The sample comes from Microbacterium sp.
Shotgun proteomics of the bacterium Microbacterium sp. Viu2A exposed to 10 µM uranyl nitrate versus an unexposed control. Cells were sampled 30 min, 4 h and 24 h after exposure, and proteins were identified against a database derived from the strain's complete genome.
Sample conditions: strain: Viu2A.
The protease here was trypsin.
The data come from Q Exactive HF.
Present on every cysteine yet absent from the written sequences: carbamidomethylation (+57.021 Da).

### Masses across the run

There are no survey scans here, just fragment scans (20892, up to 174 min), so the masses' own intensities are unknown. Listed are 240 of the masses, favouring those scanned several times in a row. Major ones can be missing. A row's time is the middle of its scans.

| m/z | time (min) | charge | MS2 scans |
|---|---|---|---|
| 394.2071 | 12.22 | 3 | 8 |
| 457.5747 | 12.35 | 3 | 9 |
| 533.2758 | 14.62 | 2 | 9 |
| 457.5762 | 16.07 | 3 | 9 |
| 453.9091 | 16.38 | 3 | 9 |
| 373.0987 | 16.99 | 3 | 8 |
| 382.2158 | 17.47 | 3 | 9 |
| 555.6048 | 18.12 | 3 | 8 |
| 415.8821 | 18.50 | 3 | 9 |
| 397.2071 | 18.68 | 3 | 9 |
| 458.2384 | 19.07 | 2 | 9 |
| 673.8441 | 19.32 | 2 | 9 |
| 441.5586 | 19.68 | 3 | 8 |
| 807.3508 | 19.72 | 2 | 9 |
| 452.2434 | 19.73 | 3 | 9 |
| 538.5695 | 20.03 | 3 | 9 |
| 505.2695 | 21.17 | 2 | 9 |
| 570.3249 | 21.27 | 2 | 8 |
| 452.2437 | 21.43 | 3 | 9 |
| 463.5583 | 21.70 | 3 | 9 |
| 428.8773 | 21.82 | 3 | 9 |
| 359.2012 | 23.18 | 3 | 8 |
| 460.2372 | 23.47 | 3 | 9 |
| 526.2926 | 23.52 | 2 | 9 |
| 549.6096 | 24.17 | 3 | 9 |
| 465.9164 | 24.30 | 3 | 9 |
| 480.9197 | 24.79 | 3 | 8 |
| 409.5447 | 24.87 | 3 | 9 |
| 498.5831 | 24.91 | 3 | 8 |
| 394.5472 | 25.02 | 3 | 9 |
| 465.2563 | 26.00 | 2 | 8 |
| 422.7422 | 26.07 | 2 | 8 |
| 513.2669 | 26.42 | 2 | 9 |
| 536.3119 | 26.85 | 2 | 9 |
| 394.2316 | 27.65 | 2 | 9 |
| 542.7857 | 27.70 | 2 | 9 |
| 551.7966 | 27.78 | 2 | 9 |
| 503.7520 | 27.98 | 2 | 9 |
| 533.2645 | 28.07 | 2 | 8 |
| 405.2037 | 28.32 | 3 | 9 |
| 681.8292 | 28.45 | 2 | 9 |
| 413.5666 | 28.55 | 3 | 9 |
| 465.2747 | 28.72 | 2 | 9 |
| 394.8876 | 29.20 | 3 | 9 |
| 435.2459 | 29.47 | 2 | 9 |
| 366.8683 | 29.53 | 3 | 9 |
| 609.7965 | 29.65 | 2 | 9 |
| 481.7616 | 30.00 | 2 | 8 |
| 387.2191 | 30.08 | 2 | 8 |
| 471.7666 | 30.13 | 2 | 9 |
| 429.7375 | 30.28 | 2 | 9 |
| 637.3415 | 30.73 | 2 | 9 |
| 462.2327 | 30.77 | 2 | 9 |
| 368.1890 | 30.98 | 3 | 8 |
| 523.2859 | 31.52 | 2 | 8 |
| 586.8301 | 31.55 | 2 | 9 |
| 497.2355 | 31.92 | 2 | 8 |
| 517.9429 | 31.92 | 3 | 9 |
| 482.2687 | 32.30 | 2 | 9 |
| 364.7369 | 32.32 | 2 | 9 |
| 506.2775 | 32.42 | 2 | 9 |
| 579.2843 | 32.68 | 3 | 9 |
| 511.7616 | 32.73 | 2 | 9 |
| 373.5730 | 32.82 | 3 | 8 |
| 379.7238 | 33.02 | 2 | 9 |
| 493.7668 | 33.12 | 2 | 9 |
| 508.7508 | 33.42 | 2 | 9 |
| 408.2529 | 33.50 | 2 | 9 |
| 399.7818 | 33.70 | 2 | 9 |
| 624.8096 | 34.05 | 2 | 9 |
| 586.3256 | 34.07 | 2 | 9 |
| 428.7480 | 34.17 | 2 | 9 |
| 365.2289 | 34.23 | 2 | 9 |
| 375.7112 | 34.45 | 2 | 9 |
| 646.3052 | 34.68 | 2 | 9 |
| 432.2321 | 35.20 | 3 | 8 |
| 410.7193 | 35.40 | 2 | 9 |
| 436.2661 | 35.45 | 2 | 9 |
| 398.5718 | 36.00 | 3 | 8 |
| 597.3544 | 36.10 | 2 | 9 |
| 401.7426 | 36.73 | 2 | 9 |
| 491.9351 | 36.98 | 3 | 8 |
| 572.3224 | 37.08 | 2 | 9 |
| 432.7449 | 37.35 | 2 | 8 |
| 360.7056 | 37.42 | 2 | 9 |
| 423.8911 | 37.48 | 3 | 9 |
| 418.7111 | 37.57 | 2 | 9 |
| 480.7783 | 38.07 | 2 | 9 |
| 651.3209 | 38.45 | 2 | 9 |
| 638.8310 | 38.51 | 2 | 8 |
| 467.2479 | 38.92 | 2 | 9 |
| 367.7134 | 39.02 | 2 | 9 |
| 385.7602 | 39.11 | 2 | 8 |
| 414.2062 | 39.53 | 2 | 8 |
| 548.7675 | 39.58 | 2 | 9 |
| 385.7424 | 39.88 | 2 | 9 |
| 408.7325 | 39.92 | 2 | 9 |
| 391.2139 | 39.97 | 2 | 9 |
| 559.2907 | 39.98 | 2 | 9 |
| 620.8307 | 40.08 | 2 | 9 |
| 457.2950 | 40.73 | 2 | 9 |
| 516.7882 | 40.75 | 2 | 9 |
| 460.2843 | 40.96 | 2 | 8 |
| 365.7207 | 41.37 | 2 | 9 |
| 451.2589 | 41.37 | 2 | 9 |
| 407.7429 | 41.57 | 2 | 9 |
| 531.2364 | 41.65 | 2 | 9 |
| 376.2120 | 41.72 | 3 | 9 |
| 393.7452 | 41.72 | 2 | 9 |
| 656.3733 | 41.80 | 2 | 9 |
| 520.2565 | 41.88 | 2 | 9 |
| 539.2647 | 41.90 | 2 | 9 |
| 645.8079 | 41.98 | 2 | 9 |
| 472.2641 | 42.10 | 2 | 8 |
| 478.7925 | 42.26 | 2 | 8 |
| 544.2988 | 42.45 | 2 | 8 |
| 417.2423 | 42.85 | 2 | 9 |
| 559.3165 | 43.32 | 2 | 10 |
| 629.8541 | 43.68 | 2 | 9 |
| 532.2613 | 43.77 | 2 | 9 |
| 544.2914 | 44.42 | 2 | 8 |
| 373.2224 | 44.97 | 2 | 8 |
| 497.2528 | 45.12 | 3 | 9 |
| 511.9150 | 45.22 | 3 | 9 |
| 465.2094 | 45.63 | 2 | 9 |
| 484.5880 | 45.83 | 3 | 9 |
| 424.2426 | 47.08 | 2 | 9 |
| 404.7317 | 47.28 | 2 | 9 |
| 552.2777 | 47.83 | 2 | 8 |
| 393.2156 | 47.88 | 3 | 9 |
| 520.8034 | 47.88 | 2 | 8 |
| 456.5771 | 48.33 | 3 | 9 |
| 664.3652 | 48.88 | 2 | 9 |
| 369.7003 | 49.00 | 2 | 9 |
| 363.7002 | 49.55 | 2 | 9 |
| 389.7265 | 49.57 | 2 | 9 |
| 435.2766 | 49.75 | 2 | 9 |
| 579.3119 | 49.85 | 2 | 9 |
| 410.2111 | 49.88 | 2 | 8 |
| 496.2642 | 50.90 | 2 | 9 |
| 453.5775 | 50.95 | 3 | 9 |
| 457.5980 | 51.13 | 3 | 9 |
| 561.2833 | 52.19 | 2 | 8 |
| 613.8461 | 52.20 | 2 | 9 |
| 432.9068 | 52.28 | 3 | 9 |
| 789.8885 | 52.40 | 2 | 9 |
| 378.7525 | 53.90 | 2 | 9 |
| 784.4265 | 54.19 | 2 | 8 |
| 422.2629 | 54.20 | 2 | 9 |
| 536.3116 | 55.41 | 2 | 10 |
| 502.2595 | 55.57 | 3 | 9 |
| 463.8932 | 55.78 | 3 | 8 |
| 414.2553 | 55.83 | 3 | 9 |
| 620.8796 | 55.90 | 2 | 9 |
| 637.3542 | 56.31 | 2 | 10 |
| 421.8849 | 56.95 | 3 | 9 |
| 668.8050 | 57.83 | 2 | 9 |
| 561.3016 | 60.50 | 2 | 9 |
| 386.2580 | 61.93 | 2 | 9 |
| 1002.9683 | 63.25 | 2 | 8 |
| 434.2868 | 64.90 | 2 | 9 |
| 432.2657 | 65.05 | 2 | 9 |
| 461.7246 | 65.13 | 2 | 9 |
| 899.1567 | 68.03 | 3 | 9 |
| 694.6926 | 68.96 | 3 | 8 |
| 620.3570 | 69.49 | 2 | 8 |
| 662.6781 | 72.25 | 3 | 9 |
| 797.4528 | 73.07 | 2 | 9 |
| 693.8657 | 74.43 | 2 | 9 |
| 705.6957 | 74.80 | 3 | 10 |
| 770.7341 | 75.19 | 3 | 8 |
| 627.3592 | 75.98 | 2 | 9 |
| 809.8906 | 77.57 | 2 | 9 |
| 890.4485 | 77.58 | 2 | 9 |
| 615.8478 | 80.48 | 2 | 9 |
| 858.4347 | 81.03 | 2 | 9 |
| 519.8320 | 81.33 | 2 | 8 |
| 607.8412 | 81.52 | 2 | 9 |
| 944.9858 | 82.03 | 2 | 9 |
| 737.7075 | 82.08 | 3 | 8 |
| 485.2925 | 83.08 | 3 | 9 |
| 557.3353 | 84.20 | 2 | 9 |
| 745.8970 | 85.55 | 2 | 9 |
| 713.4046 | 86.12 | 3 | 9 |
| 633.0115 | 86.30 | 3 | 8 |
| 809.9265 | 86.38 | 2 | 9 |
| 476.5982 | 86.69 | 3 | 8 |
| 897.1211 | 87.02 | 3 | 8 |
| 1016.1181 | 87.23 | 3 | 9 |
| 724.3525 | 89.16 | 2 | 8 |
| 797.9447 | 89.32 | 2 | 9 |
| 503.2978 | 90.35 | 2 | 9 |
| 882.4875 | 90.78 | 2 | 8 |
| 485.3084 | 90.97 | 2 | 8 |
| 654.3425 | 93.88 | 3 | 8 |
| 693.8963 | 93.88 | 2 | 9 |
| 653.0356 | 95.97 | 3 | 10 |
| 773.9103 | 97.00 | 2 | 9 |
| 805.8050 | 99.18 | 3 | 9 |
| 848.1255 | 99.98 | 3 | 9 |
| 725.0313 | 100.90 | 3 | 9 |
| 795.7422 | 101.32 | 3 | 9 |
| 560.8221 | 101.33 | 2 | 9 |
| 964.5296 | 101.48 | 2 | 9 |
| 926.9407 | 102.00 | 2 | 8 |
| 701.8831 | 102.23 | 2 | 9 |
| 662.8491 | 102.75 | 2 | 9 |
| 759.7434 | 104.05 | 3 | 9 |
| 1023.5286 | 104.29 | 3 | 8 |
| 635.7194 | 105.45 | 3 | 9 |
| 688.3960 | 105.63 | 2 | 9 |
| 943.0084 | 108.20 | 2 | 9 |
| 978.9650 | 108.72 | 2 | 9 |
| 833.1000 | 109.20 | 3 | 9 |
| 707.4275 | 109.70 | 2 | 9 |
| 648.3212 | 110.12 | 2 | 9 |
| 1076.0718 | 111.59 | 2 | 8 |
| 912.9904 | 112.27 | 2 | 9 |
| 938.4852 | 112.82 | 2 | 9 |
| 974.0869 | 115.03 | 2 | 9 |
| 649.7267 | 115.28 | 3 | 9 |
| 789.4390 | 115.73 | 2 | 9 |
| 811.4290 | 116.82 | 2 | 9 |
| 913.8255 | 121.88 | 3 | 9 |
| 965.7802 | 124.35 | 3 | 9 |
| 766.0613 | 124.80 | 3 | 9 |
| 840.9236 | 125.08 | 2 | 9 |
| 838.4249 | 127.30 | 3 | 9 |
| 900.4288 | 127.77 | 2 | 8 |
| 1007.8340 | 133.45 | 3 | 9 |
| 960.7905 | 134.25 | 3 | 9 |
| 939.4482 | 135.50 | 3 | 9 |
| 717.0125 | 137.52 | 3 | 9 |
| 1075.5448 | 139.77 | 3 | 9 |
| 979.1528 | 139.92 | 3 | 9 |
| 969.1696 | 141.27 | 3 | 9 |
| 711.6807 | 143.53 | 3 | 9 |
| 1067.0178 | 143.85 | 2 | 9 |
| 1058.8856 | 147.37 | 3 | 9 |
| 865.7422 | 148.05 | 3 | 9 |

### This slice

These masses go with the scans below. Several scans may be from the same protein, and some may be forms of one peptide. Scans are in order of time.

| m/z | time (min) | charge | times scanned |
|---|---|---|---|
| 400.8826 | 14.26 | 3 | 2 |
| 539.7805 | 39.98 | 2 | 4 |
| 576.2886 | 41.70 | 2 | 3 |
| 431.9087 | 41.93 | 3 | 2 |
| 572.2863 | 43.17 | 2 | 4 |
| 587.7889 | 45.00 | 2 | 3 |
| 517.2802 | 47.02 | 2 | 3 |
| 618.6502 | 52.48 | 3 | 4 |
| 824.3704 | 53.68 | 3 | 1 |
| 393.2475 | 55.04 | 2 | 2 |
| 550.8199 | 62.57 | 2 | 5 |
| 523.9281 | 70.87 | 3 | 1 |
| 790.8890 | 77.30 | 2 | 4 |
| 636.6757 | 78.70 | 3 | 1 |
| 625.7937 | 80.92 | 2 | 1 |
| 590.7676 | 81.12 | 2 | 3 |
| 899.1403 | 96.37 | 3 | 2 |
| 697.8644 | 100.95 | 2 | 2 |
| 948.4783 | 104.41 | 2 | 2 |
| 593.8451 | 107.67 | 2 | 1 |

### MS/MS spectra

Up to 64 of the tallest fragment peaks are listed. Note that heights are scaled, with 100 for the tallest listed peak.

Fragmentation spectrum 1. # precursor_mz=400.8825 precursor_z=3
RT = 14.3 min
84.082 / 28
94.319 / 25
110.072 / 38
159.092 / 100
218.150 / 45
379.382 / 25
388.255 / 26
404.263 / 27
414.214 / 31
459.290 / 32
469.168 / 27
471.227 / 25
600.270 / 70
Identified fragments:
m/z 84.082: imm K-NH3
m/z 218.150: y2
m/z 388.255: y4
m/z 414.214: b4
m/z 459.290: y5
m/z 471.227: b5
m/z 600.270: b6
Shortlist:
#1 ARADGEAAAAVAK: 99%
From: Flotillin (MLI01_29580, A0A4Y4BDU8, Microbacterium maritypicum)

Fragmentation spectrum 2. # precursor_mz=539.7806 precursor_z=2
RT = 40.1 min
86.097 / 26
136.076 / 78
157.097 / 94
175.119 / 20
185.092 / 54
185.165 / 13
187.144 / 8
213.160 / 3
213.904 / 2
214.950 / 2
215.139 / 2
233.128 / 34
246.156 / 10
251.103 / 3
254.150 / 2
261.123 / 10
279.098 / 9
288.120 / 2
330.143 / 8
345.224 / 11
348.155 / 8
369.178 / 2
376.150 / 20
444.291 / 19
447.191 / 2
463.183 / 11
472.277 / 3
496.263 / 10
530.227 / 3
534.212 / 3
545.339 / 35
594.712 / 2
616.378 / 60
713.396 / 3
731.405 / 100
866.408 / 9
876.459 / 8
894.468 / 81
Identified fragments:
m/z 136.076: imm Y
m/z 157.097: a2
m/z 175.119: y1
m/z 185.092: b2
m/z 233.128: internal-PY-CO
m/z 246.156: y2
m/z 251.103: internal-YD-CO
m/z 261.123: internal-PY
m/z 279.098: internal-YD
m/z 288.120: internal-DAT
m/z 330.143: b3-H2O
m/z 345.224: y3
m/z 348.155: b3
m/z 376.150: internal-PYD
m/z 444.291: y4
m/z 463.183: b4
m/z 496.263: y9++
m/z 545.339: y5
m/z 616.378: y6
m/z 713.396: y7-H2O
m/z 731.405: y7
m/z 876.459: y8-H2O
m/z 894.468: y8
Shortlist:
#1 SPYDATVVAR: 99%
From: Glutamyl-tRNA(Gln) amidotransferase subunit A (gatA, A0AAD3X4W2, Microbacterium maritypicum)

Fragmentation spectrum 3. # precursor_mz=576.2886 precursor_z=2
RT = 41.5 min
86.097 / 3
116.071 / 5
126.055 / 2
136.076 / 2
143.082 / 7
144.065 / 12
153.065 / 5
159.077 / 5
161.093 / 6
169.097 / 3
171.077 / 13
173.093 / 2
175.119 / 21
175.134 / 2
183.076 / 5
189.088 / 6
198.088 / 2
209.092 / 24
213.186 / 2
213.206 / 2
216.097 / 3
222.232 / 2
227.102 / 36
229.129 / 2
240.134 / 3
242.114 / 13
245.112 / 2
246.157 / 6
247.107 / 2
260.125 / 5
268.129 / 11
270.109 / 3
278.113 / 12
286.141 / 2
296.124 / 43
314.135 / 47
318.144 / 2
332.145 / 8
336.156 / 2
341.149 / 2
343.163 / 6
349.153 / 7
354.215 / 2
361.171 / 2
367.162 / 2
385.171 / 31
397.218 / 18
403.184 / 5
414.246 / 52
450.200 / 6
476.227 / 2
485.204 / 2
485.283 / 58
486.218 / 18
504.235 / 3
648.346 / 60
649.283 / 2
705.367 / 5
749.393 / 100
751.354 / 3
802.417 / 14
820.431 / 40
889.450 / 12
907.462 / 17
Identified fragments:
m/z 116.071: a1
m/z 136.076: imm Y
m/z 143.082: internal-AA
m/z 144.065: b1
m/z 159.077: internal-SA
m/z 161.093: internal-TS-CO
m/z 169.097: internal-AP
m/z 171.077: internal-TS-H2O
m/z 173.093: internal-AT
m/z 175.119: y1
m/z 189.088: internal-TS
m/z 227.102: b2-H2O
m/z 229.129: y2-NH3
m/z 240.134: internal-APA
m/z 242.114: internal-TSA-H2O
m/z 245.112: b2
m/z 246.157: y2
m/z 260.125: internal-TSA
m/z 314.135: b3-H2O
m/z 318.144: internal-ATY-H2O
m/z 332.145: b3
m/z 336.156: internal-ATY
m/z 361.171: internal-TSAT
m/z 385.171: b4-H2O
m/z 397.218: y4-NH3
m/z 403.184: b4
m/z 414.246: y4
m/z 485.283: y5
m/z 486.218: b5-H2O
m/z 504.235: b5
m/z 648.346: y6
m/z 649.283: b6-H2O
m/z 749.393: y7
m/z 802.417: y8-H2O
m/z 820.431: y8
m/z 889.450: y9-H2O
m/z 907.462: y9
Shortlist:
#1 [+42.0106]-TTSATYAPAAR: 99%
From: cytochrome-c oxidase (ctaE, A0A4Y4B7J0, Microbacterium maritypicum)

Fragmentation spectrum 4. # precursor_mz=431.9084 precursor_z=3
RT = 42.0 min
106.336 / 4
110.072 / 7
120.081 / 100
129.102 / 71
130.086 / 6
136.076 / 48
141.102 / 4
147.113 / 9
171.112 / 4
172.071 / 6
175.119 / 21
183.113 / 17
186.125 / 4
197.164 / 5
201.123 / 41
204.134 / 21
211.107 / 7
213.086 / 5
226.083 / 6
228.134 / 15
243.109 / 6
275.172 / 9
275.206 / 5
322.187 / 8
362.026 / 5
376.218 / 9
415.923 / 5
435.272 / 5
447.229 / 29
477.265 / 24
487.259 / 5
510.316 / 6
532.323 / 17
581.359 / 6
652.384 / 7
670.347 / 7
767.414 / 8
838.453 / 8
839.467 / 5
Identified fragments: -
Shortlist: no peptide assigned

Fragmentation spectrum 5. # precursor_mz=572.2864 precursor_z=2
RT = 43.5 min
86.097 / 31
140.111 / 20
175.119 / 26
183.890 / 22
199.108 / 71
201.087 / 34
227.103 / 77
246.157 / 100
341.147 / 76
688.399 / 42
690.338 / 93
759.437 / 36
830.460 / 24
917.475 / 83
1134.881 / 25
Identified fragments:
m/z 86.097: imm L/I
m/z 175.119: y1
m/z 199.108: a2
m/z 227.103: b2
m/z 246.157: y2
m/z 341.147: b3
m/z 690.338: y6
m/z 917.475: y8
Shortlist:
#1 PENISLEDAR: 99%
From: DNA ligase (ligA1, A0A4Y4B5C3, Microbacterium maritypicum)

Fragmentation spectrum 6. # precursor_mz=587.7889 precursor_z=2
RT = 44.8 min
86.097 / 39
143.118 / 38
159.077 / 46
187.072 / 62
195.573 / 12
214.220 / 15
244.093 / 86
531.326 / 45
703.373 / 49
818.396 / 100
Identified fragments:
m/z 86.097: imm L/I
m/z 159.077: a2
m/z 187.072: b2
m/z 244.093: b3
m/z 531.326: y5
m/z 703.373: y7
m/z 818.396: y8
Shortlist:
#1 DAGLDGDATIAR: 90%
From: Transaldolase (F6W70_01525, A0AAD3X2Z6, Microbacterium maritypicum)

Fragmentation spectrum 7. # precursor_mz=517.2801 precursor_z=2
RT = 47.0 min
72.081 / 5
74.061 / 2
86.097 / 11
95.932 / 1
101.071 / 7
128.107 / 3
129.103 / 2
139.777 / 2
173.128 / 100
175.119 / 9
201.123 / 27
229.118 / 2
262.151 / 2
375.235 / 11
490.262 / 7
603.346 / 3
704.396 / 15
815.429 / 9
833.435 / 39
Identified fragments:
m/z 72.081: imm V
m/z 74.061: a1
m/z 86.097: imm L/I
m/z 173.128: a2
m/z 175.119: y1
m/z 201.123: b2
m/z 229.118: internal-VE
m/z 262.151: y2
m/z 375.235: y3
m/z 490.262: y4
m/z 603.346: y5
m/z 704.396: y6
m/z 815.429: y7-H2O
m/z 833.435: y7
Shortlist:
#1 TVETLDISR: 99%
From: Xylose ABC transporter ATP-binding protein (MLI01_25320, A0A4Y4BC41, Microbacterium maritypicum)

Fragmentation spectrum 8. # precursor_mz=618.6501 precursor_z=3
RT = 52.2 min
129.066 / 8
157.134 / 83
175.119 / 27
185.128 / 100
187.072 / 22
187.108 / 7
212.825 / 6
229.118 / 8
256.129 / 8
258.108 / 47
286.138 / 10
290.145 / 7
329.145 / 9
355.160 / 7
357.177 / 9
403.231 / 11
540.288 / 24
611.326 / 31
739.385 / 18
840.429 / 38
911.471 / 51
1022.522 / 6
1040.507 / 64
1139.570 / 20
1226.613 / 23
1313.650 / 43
Identified fragments:
m/z 129.066: internal-AG
m/z 157.134: a2
m/z 175.119: y1
m/z 185.128: b2
m/z 187.072: internal-GE
m/z 187.108: internal-VS
m/z 229.118: internal-EV
m/z 258.108: internal-AGE
m/z 286.138: internal-GEV
m/z 290.145: y2
m/z 329.145: internal-AAGE
m/z 357.177: internal-AGEV
m/z 403.231: y3
m/z 540.288: y4
m/z 611.326: y5
m/z 739.385: y6
m/z 840.429: y7
m/z 911.471: y8
m/z 1040.507: y9
m/z 1139.570: y10
m/z 1226.613: y11
m/z 1313.650: y12
Shortlist:
#1 LAAGEVSSVEATQAHLDR: 99%
From: Glutamyl-tRNA(Gln) amidotransferase subunit A (gatA, A0AAD3X4W2, Microbacterium maritypicum)

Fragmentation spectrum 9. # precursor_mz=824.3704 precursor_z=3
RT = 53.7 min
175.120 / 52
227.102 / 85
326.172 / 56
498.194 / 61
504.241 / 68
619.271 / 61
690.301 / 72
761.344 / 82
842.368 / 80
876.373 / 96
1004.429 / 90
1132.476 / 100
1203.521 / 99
Identified fragments:
m/z 175.120: y1
m/z 227.102: internal-PE
m/z 326.172: internal-PEV
m/z 498.194: b7-H2O
m/z 504.241: y4
m/z 619.271: y5
m/z 690.301: y6
m/z 761.344: y7
m/z 842.368: b11
m/z 876.373: y8
m/z 1004.429: y9
m/z 1132.476: y10
m/z 1203.521: y11
Shortlist:
#1 DGGGGTASAPAPEVTAQQDAADEAER: 90%
From: Proline/glycine betaine ABC transporter permease (F6W70_16170, A0AAD3WZD8, Microbacterium maritypicum)

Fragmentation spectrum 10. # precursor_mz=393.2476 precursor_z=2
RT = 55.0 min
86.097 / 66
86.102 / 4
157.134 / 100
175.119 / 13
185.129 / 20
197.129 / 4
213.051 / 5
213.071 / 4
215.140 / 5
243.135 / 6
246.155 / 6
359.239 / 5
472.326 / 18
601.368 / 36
Identified fragments:
m/z 86.097: imm L/I
m/z 157.134: a2
m/z 175.119: y1
m/z 185.129: b2
m/z 215.140: internal-IE-CO
m/z 243.135: internal-IE
m/z 246.155: y2
m/z 359.239: y3
m/z 472.326: y4
m/z 601.368: y5
Shortlist:
#1 AIELLAR: 80%
#2 AIEILAR: 10%
These differ only by I and L, which have the same mass.
From: Xylose ABC transporter ATP-binding protein (MLI01_25320, A0A4Y4BC41, Microbacterium maritypicum)

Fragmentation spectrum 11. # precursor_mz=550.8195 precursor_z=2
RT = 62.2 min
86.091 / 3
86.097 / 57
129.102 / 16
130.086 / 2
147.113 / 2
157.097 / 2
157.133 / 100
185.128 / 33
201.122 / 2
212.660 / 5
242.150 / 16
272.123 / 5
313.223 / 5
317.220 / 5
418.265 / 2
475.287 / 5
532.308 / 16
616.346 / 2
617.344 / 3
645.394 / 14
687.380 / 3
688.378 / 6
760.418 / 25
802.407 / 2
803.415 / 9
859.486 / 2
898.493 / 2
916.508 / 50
Identified fragments:
m/z 86.097: imm L/I
m/z 129.102: y1-H2O
m/z 130.086: y1-NH3
m/z 147.113: y1
m/z 157.097: internal-GV
m/z 157.133: a2
m/z 185.128: b2
m/z 242.150: b3
m/z 272.123: internal-GVD
m/z 317.220: y3
m/z 418.265: y4
m/z 475.287: y5
m/z 532.308: y6
m/z 645.394: y7
m/z 760.418: y8
m/z 859.486: y9
m/z 898.493: y10-H2O
m/z 916.508: y10
Shortlist:
#1 AIGVDIGGTGIK: 99%
From: ROK family protein (F6W70_09005, A0AAD3X4Z5, Microbacterium maritypicum)

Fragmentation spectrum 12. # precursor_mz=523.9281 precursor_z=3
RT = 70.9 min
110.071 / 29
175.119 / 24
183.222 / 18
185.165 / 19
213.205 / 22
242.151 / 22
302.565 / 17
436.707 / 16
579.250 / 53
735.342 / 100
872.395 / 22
Identified fragments:
m/z 110.071: imm H
m/z 175.119: y1
m/z 242.151: b3
m/z 436.707: y8++
m/z 579.250: y5
m/z 735.342: y7
m/z 872.395: y8
Shortlist:
#1 AGIVDLEHGVMASDR: 90%
From: ROK family protein (F6W70_09005, A0AAD3X4Z5, Microbacterium maritypicum)

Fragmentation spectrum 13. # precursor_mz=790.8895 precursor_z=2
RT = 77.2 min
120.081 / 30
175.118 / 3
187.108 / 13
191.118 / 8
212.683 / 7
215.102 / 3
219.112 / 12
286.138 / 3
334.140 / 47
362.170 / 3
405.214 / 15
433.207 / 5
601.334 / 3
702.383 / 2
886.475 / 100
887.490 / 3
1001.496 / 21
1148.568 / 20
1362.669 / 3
Identified fragments:
m/z 120.081: imm F
m/z 175.118: y1
m/z 187.108: internal-DV-CO
m/z 191.118: a2
m/z 215.102: internal-DV
m/z 219.112: b2
m/z 286.138: internal-ADV
m/z 334.140: b3
m/z 362.170: internal-DVF
m/z 405.214: a4
m/z 433.207: b4
m/z 601.334: y6
m/z 702.383: y7
m/z 886.475: y9
m/z 1001.496: y10
m/z 1148.568: y11
m/z 1362.669: y13
Shortlist:
#1 FADVFDPSTGAVQAR: 99%
From: CoA-acylating methylmalonate-semialdehyde dehydrogenase (NMQ05_15970, A0ACD4B5F0, Microbacterium maritypicum)

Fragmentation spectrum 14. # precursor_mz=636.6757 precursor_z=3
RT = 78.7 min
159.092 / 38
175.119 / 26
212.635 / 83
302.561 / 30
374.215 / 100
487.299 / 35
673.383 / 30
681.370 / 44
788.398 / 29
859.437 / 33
Identified fragments:
m/z 159.092: imm W
m/z 175.119: y1
m/z 212.635: b4++
m/z 374.215: y4
m/z 487.299: y5
m/z 673.383: y6
m/z 681.370: b7
m/z 788.398: y7
m/z 859.437: y8
Shortlist:
#1 RPAVEAGPVTAADWIGAAR: 90%
From: 1,4-dihydroxy-2-naphthoate octaprenyltransferase (menA, A0AAD3X4S1, Microbacterium maritypicum)

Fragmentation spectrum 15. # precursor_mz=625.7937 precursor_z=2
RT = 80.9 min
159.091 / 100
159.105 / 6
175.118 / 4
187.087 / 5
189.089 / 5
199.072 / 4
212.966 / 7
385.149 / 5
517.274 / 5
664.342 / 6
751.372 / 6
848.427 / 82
Identified fragments:
m/z 159.091: imm W
m/z 175.118: y1
m/z 189.089: a2
m/z 199.072: b2-H2O
m/z 385.149: b3-H2O
m/z 517.274: y5
m/z 664.342: y6
m/z 751.372: y7
m/z 848.427: y8
Shortlist:
#1 DTWPSFAEAAR: 99%
From: Glutamyl-tRNA(Gln) amidotransferase subunit A (gatA, A0AAD3X4W2, Microbacterium maritypicum)

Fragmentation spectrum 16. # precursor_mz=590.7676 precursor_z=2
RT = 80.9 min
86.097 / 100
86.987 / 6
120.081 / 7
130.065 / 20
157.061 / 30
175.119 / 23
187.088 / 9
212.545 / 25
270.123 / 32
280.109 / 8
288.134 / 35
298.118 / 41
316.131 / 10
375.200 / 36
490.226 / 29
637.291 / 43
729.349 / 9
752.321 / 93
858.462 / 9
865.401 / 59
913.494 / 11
Identified fragments:
m/z 86.097: imm L/I
m/z 120.081: imm F
m/z 175.119: y1
m/z 288.134: a2
m/z 298.118: b2-H2O
m/z 316.131: b2
m/z 375.200: y3
m/z 490.226: y4
m/z 637.291: y5
m/z 752.321: y6
m/z 865.401: y7
Shortlist:
#1 EWIDFDAER: 99%
From: ROK family protein (F6W70_09005, A0AAD3X4Z5, Microbacterium maritypicum)

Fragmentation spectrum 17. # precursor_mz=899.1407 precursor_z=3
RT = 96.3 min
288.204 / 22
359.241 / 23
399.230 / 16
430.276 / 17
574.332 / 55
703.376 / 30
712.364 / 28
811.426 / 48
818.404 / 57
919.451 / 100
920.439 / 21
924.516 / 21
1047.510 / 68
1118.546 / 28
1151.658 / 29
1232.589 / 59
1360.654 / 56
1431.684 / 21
Identified fragments:
m/z 288.204: y2
m/z 359.241: y3
m/z 399.230: b4
m/z 430.276: y4
m/z 574.332: y6
m/z 703.376: y7
m/z 712.364: b8
m/z 811.426: b9
m/z 818.404: y8
m/z 919.451: y9
m/z 924.516: b10
m/z 1047.510: y10
m/z 1118.546: y11
m/z 1151.658: b13
m/z 1232.589: y12
m/z 1360.654: y13
m/z 1431.684: y14
Shortlist:
#1 VAVEQGGAVLLGGLAQNAQTDEGSAAIR: 99%
From: DUF937 domain-containing protein (F6W70_12470, A0AAD3ZY35, Microbacterium maritypicum)

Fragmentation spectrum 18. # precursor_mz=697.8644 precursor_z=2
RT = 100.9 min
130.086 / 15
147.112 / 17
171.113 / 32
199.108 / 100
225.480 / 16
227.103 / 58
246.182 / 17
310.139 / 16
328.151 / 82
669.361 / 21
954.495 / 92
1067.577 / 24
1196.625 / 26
Identified fragments:
m/z 130.086: y1-NH3
m/z 147.112: y1
m/z 171.113: a2
m/z 199.108: b2
m/z 227.103: internal-PE
m/z 246.182: y2
m/z 310.139: b3-H2O
m/z 328.151: b3
m/z 669.361: y5
m/z 954.495: y8
m/z 1067.577: y9
m/z 1196.625: y10
Shortlist:
#1 TPEIGEVFFEVK: 99%
From: Xylose ABC transporter ATP-binding protein (MLI01_25320, A0A4Y4BC41, Microbacterium maritypicum)

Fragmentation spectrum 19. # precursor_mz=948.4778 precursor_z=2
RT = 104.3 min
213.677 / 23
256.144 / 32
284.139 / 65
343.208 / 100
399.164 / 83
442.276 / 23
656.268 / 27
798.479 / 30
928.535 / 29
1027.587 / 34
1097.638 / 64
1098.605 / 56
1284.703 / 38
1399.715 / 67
Identified fragments:
m/z 343.208: y3
m/z 399.164: internal-PWD
m/z 442.276: y4
m/z 656.268: internal-PWDGEA
m/z 798.479: y8
m/z 1097.638: y11
Shortlist:
#1 DVPWDGEAVEATALVPAR: 60%
From: Beta sliding clamp (MLI01_01620, A0A4Y4B4R4, Microbacterium maritypicum), if the peptide is right

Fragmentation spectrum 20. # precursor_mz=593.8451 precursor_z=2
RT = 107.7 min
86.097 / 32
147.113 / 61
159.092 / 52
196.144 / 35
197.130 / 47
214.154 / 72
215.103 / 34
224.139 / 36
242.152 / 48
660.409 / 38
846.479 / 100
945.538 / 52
Identified fragments:
m/z 86.097: imm L/I
m/z 147.113: y1
m/z 159.092: imm W
m/z 214.154: a2
m/z 215.103: internal-VD
m/z 224.139: b2-H2O
m/z 242.152: b2
m/z 660.409: y5
m/z 846.479: y7
m/z 945.538: y8
Shortlist:
#1 QLVDALTWLK: 90%
From: Glutamate--tRNA ligase (gltX, A0A4Y4B246, Microbacterium maritypicum)

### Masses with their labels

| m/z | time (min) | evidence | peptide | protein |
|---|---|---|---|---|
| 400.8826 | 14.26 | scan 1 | ARADGEAAAAVAK | Flotillin (A0A4Y4BDU8) |
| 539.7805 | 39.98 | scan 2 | SPYDATVVAR | gatA |
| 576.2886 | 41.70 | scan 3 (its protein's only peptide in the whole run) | [+42.0106]-TTSATYAPAAR | ctaE (rests on one peptide) |
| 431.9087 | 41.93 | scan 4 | unknown | - |
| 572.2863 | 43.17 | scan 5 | PENISLEDAR | ligA1 |
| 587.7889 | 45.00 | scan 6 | DAGLDGDATIAR | Transaldolase (A0AAD3X2Z6) |
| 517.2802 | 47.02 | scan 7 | TVETLDISR | Xylose ABC transporter ATP-binding protein (A0A4Y4BC41) |
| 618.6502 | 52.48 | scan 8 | LAAGEVSSVEATQAHLDR | gatA |
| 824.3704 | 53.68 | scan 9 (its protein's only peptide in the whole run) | DGGGGTASAPAPEVTAQQDAADEAER | Proline/glycine betaine ABC transporter permease (A0AAD3WZD8) (rests on one peptide) |
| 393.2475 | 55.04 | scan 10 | AIELLAR (I or L uncertain) | Xylose ABC transporter ATP-binding protein (A0A4Y4BC41) |
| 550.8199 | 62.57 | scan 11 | AIGVDIGGTGIK | ROK family protein (A0AAD3X4Z5) |
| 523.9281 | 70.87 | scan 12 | AGIVDLEHGVMASDR | ROK family protein (A0AAD3X4Z5) |
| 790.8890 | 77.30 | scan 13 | FADVFDPSTGAVQAR | CoA-acylating methylmalonate-semialdehyde dehydrogenase (A0ACD4B5F0) |
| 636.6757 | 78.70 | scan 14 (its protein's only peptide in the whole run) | RPAVEAGPVTAADWIGAAR | menA (rests on one peptide) |
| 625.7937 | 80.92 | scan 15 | DTWPSFAEAAR | gatA |
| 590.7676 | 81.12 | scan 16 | EWIDFDAER | ROK family protein (A0AAD3X4Z5) |
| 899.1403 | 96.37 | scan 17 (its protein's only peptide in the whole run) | VAVEQGGAVLLGGLAQNAQTDEGSAAIR | DUF937 domain-containing protein (A0AAD3ZY35) (rests on one peptide) |
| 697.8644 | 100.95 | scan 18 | TPEIGEVFFEVK | Xylose ABC transporter ATP-binding protein (A0A4Y4BC41) |
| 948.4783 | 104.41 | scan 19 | DVPWDGEAVEATALVPAR (uncertain) | Beta sliding clamp (A0A4Y4B4R4), if the peptide is right |
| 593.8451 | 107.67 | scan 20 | QLVDALTWLK | gltX |

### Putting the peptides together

- Scans 2, 8 and 15: 3 peptides of Glutamyl-tRNA(Gln) amidotransferase subunit A (gatA, A0AAD3X4W2, Microbacterium maritypicum). These scans cover residues 16-33, 101-110 and 243-253 of its 505 residues.
- Scans 7, 10 and 18: 3 peptides of Xylose ABC transporter ATP-binding protein (MLI01_25320, A0A4Y4BC41, Microbacterium maritypicum). These scans cover residues 133-139, 230-238 and 263-274 of its 522 residues.
- Scans 11, 12 and 16: 3 peptides of ROK family protein (F6W70_09005, A0AAD3X4Z5, Microbacterium maritypicum). These scans cover residues 4-30 and 86-94 of its 248 residues.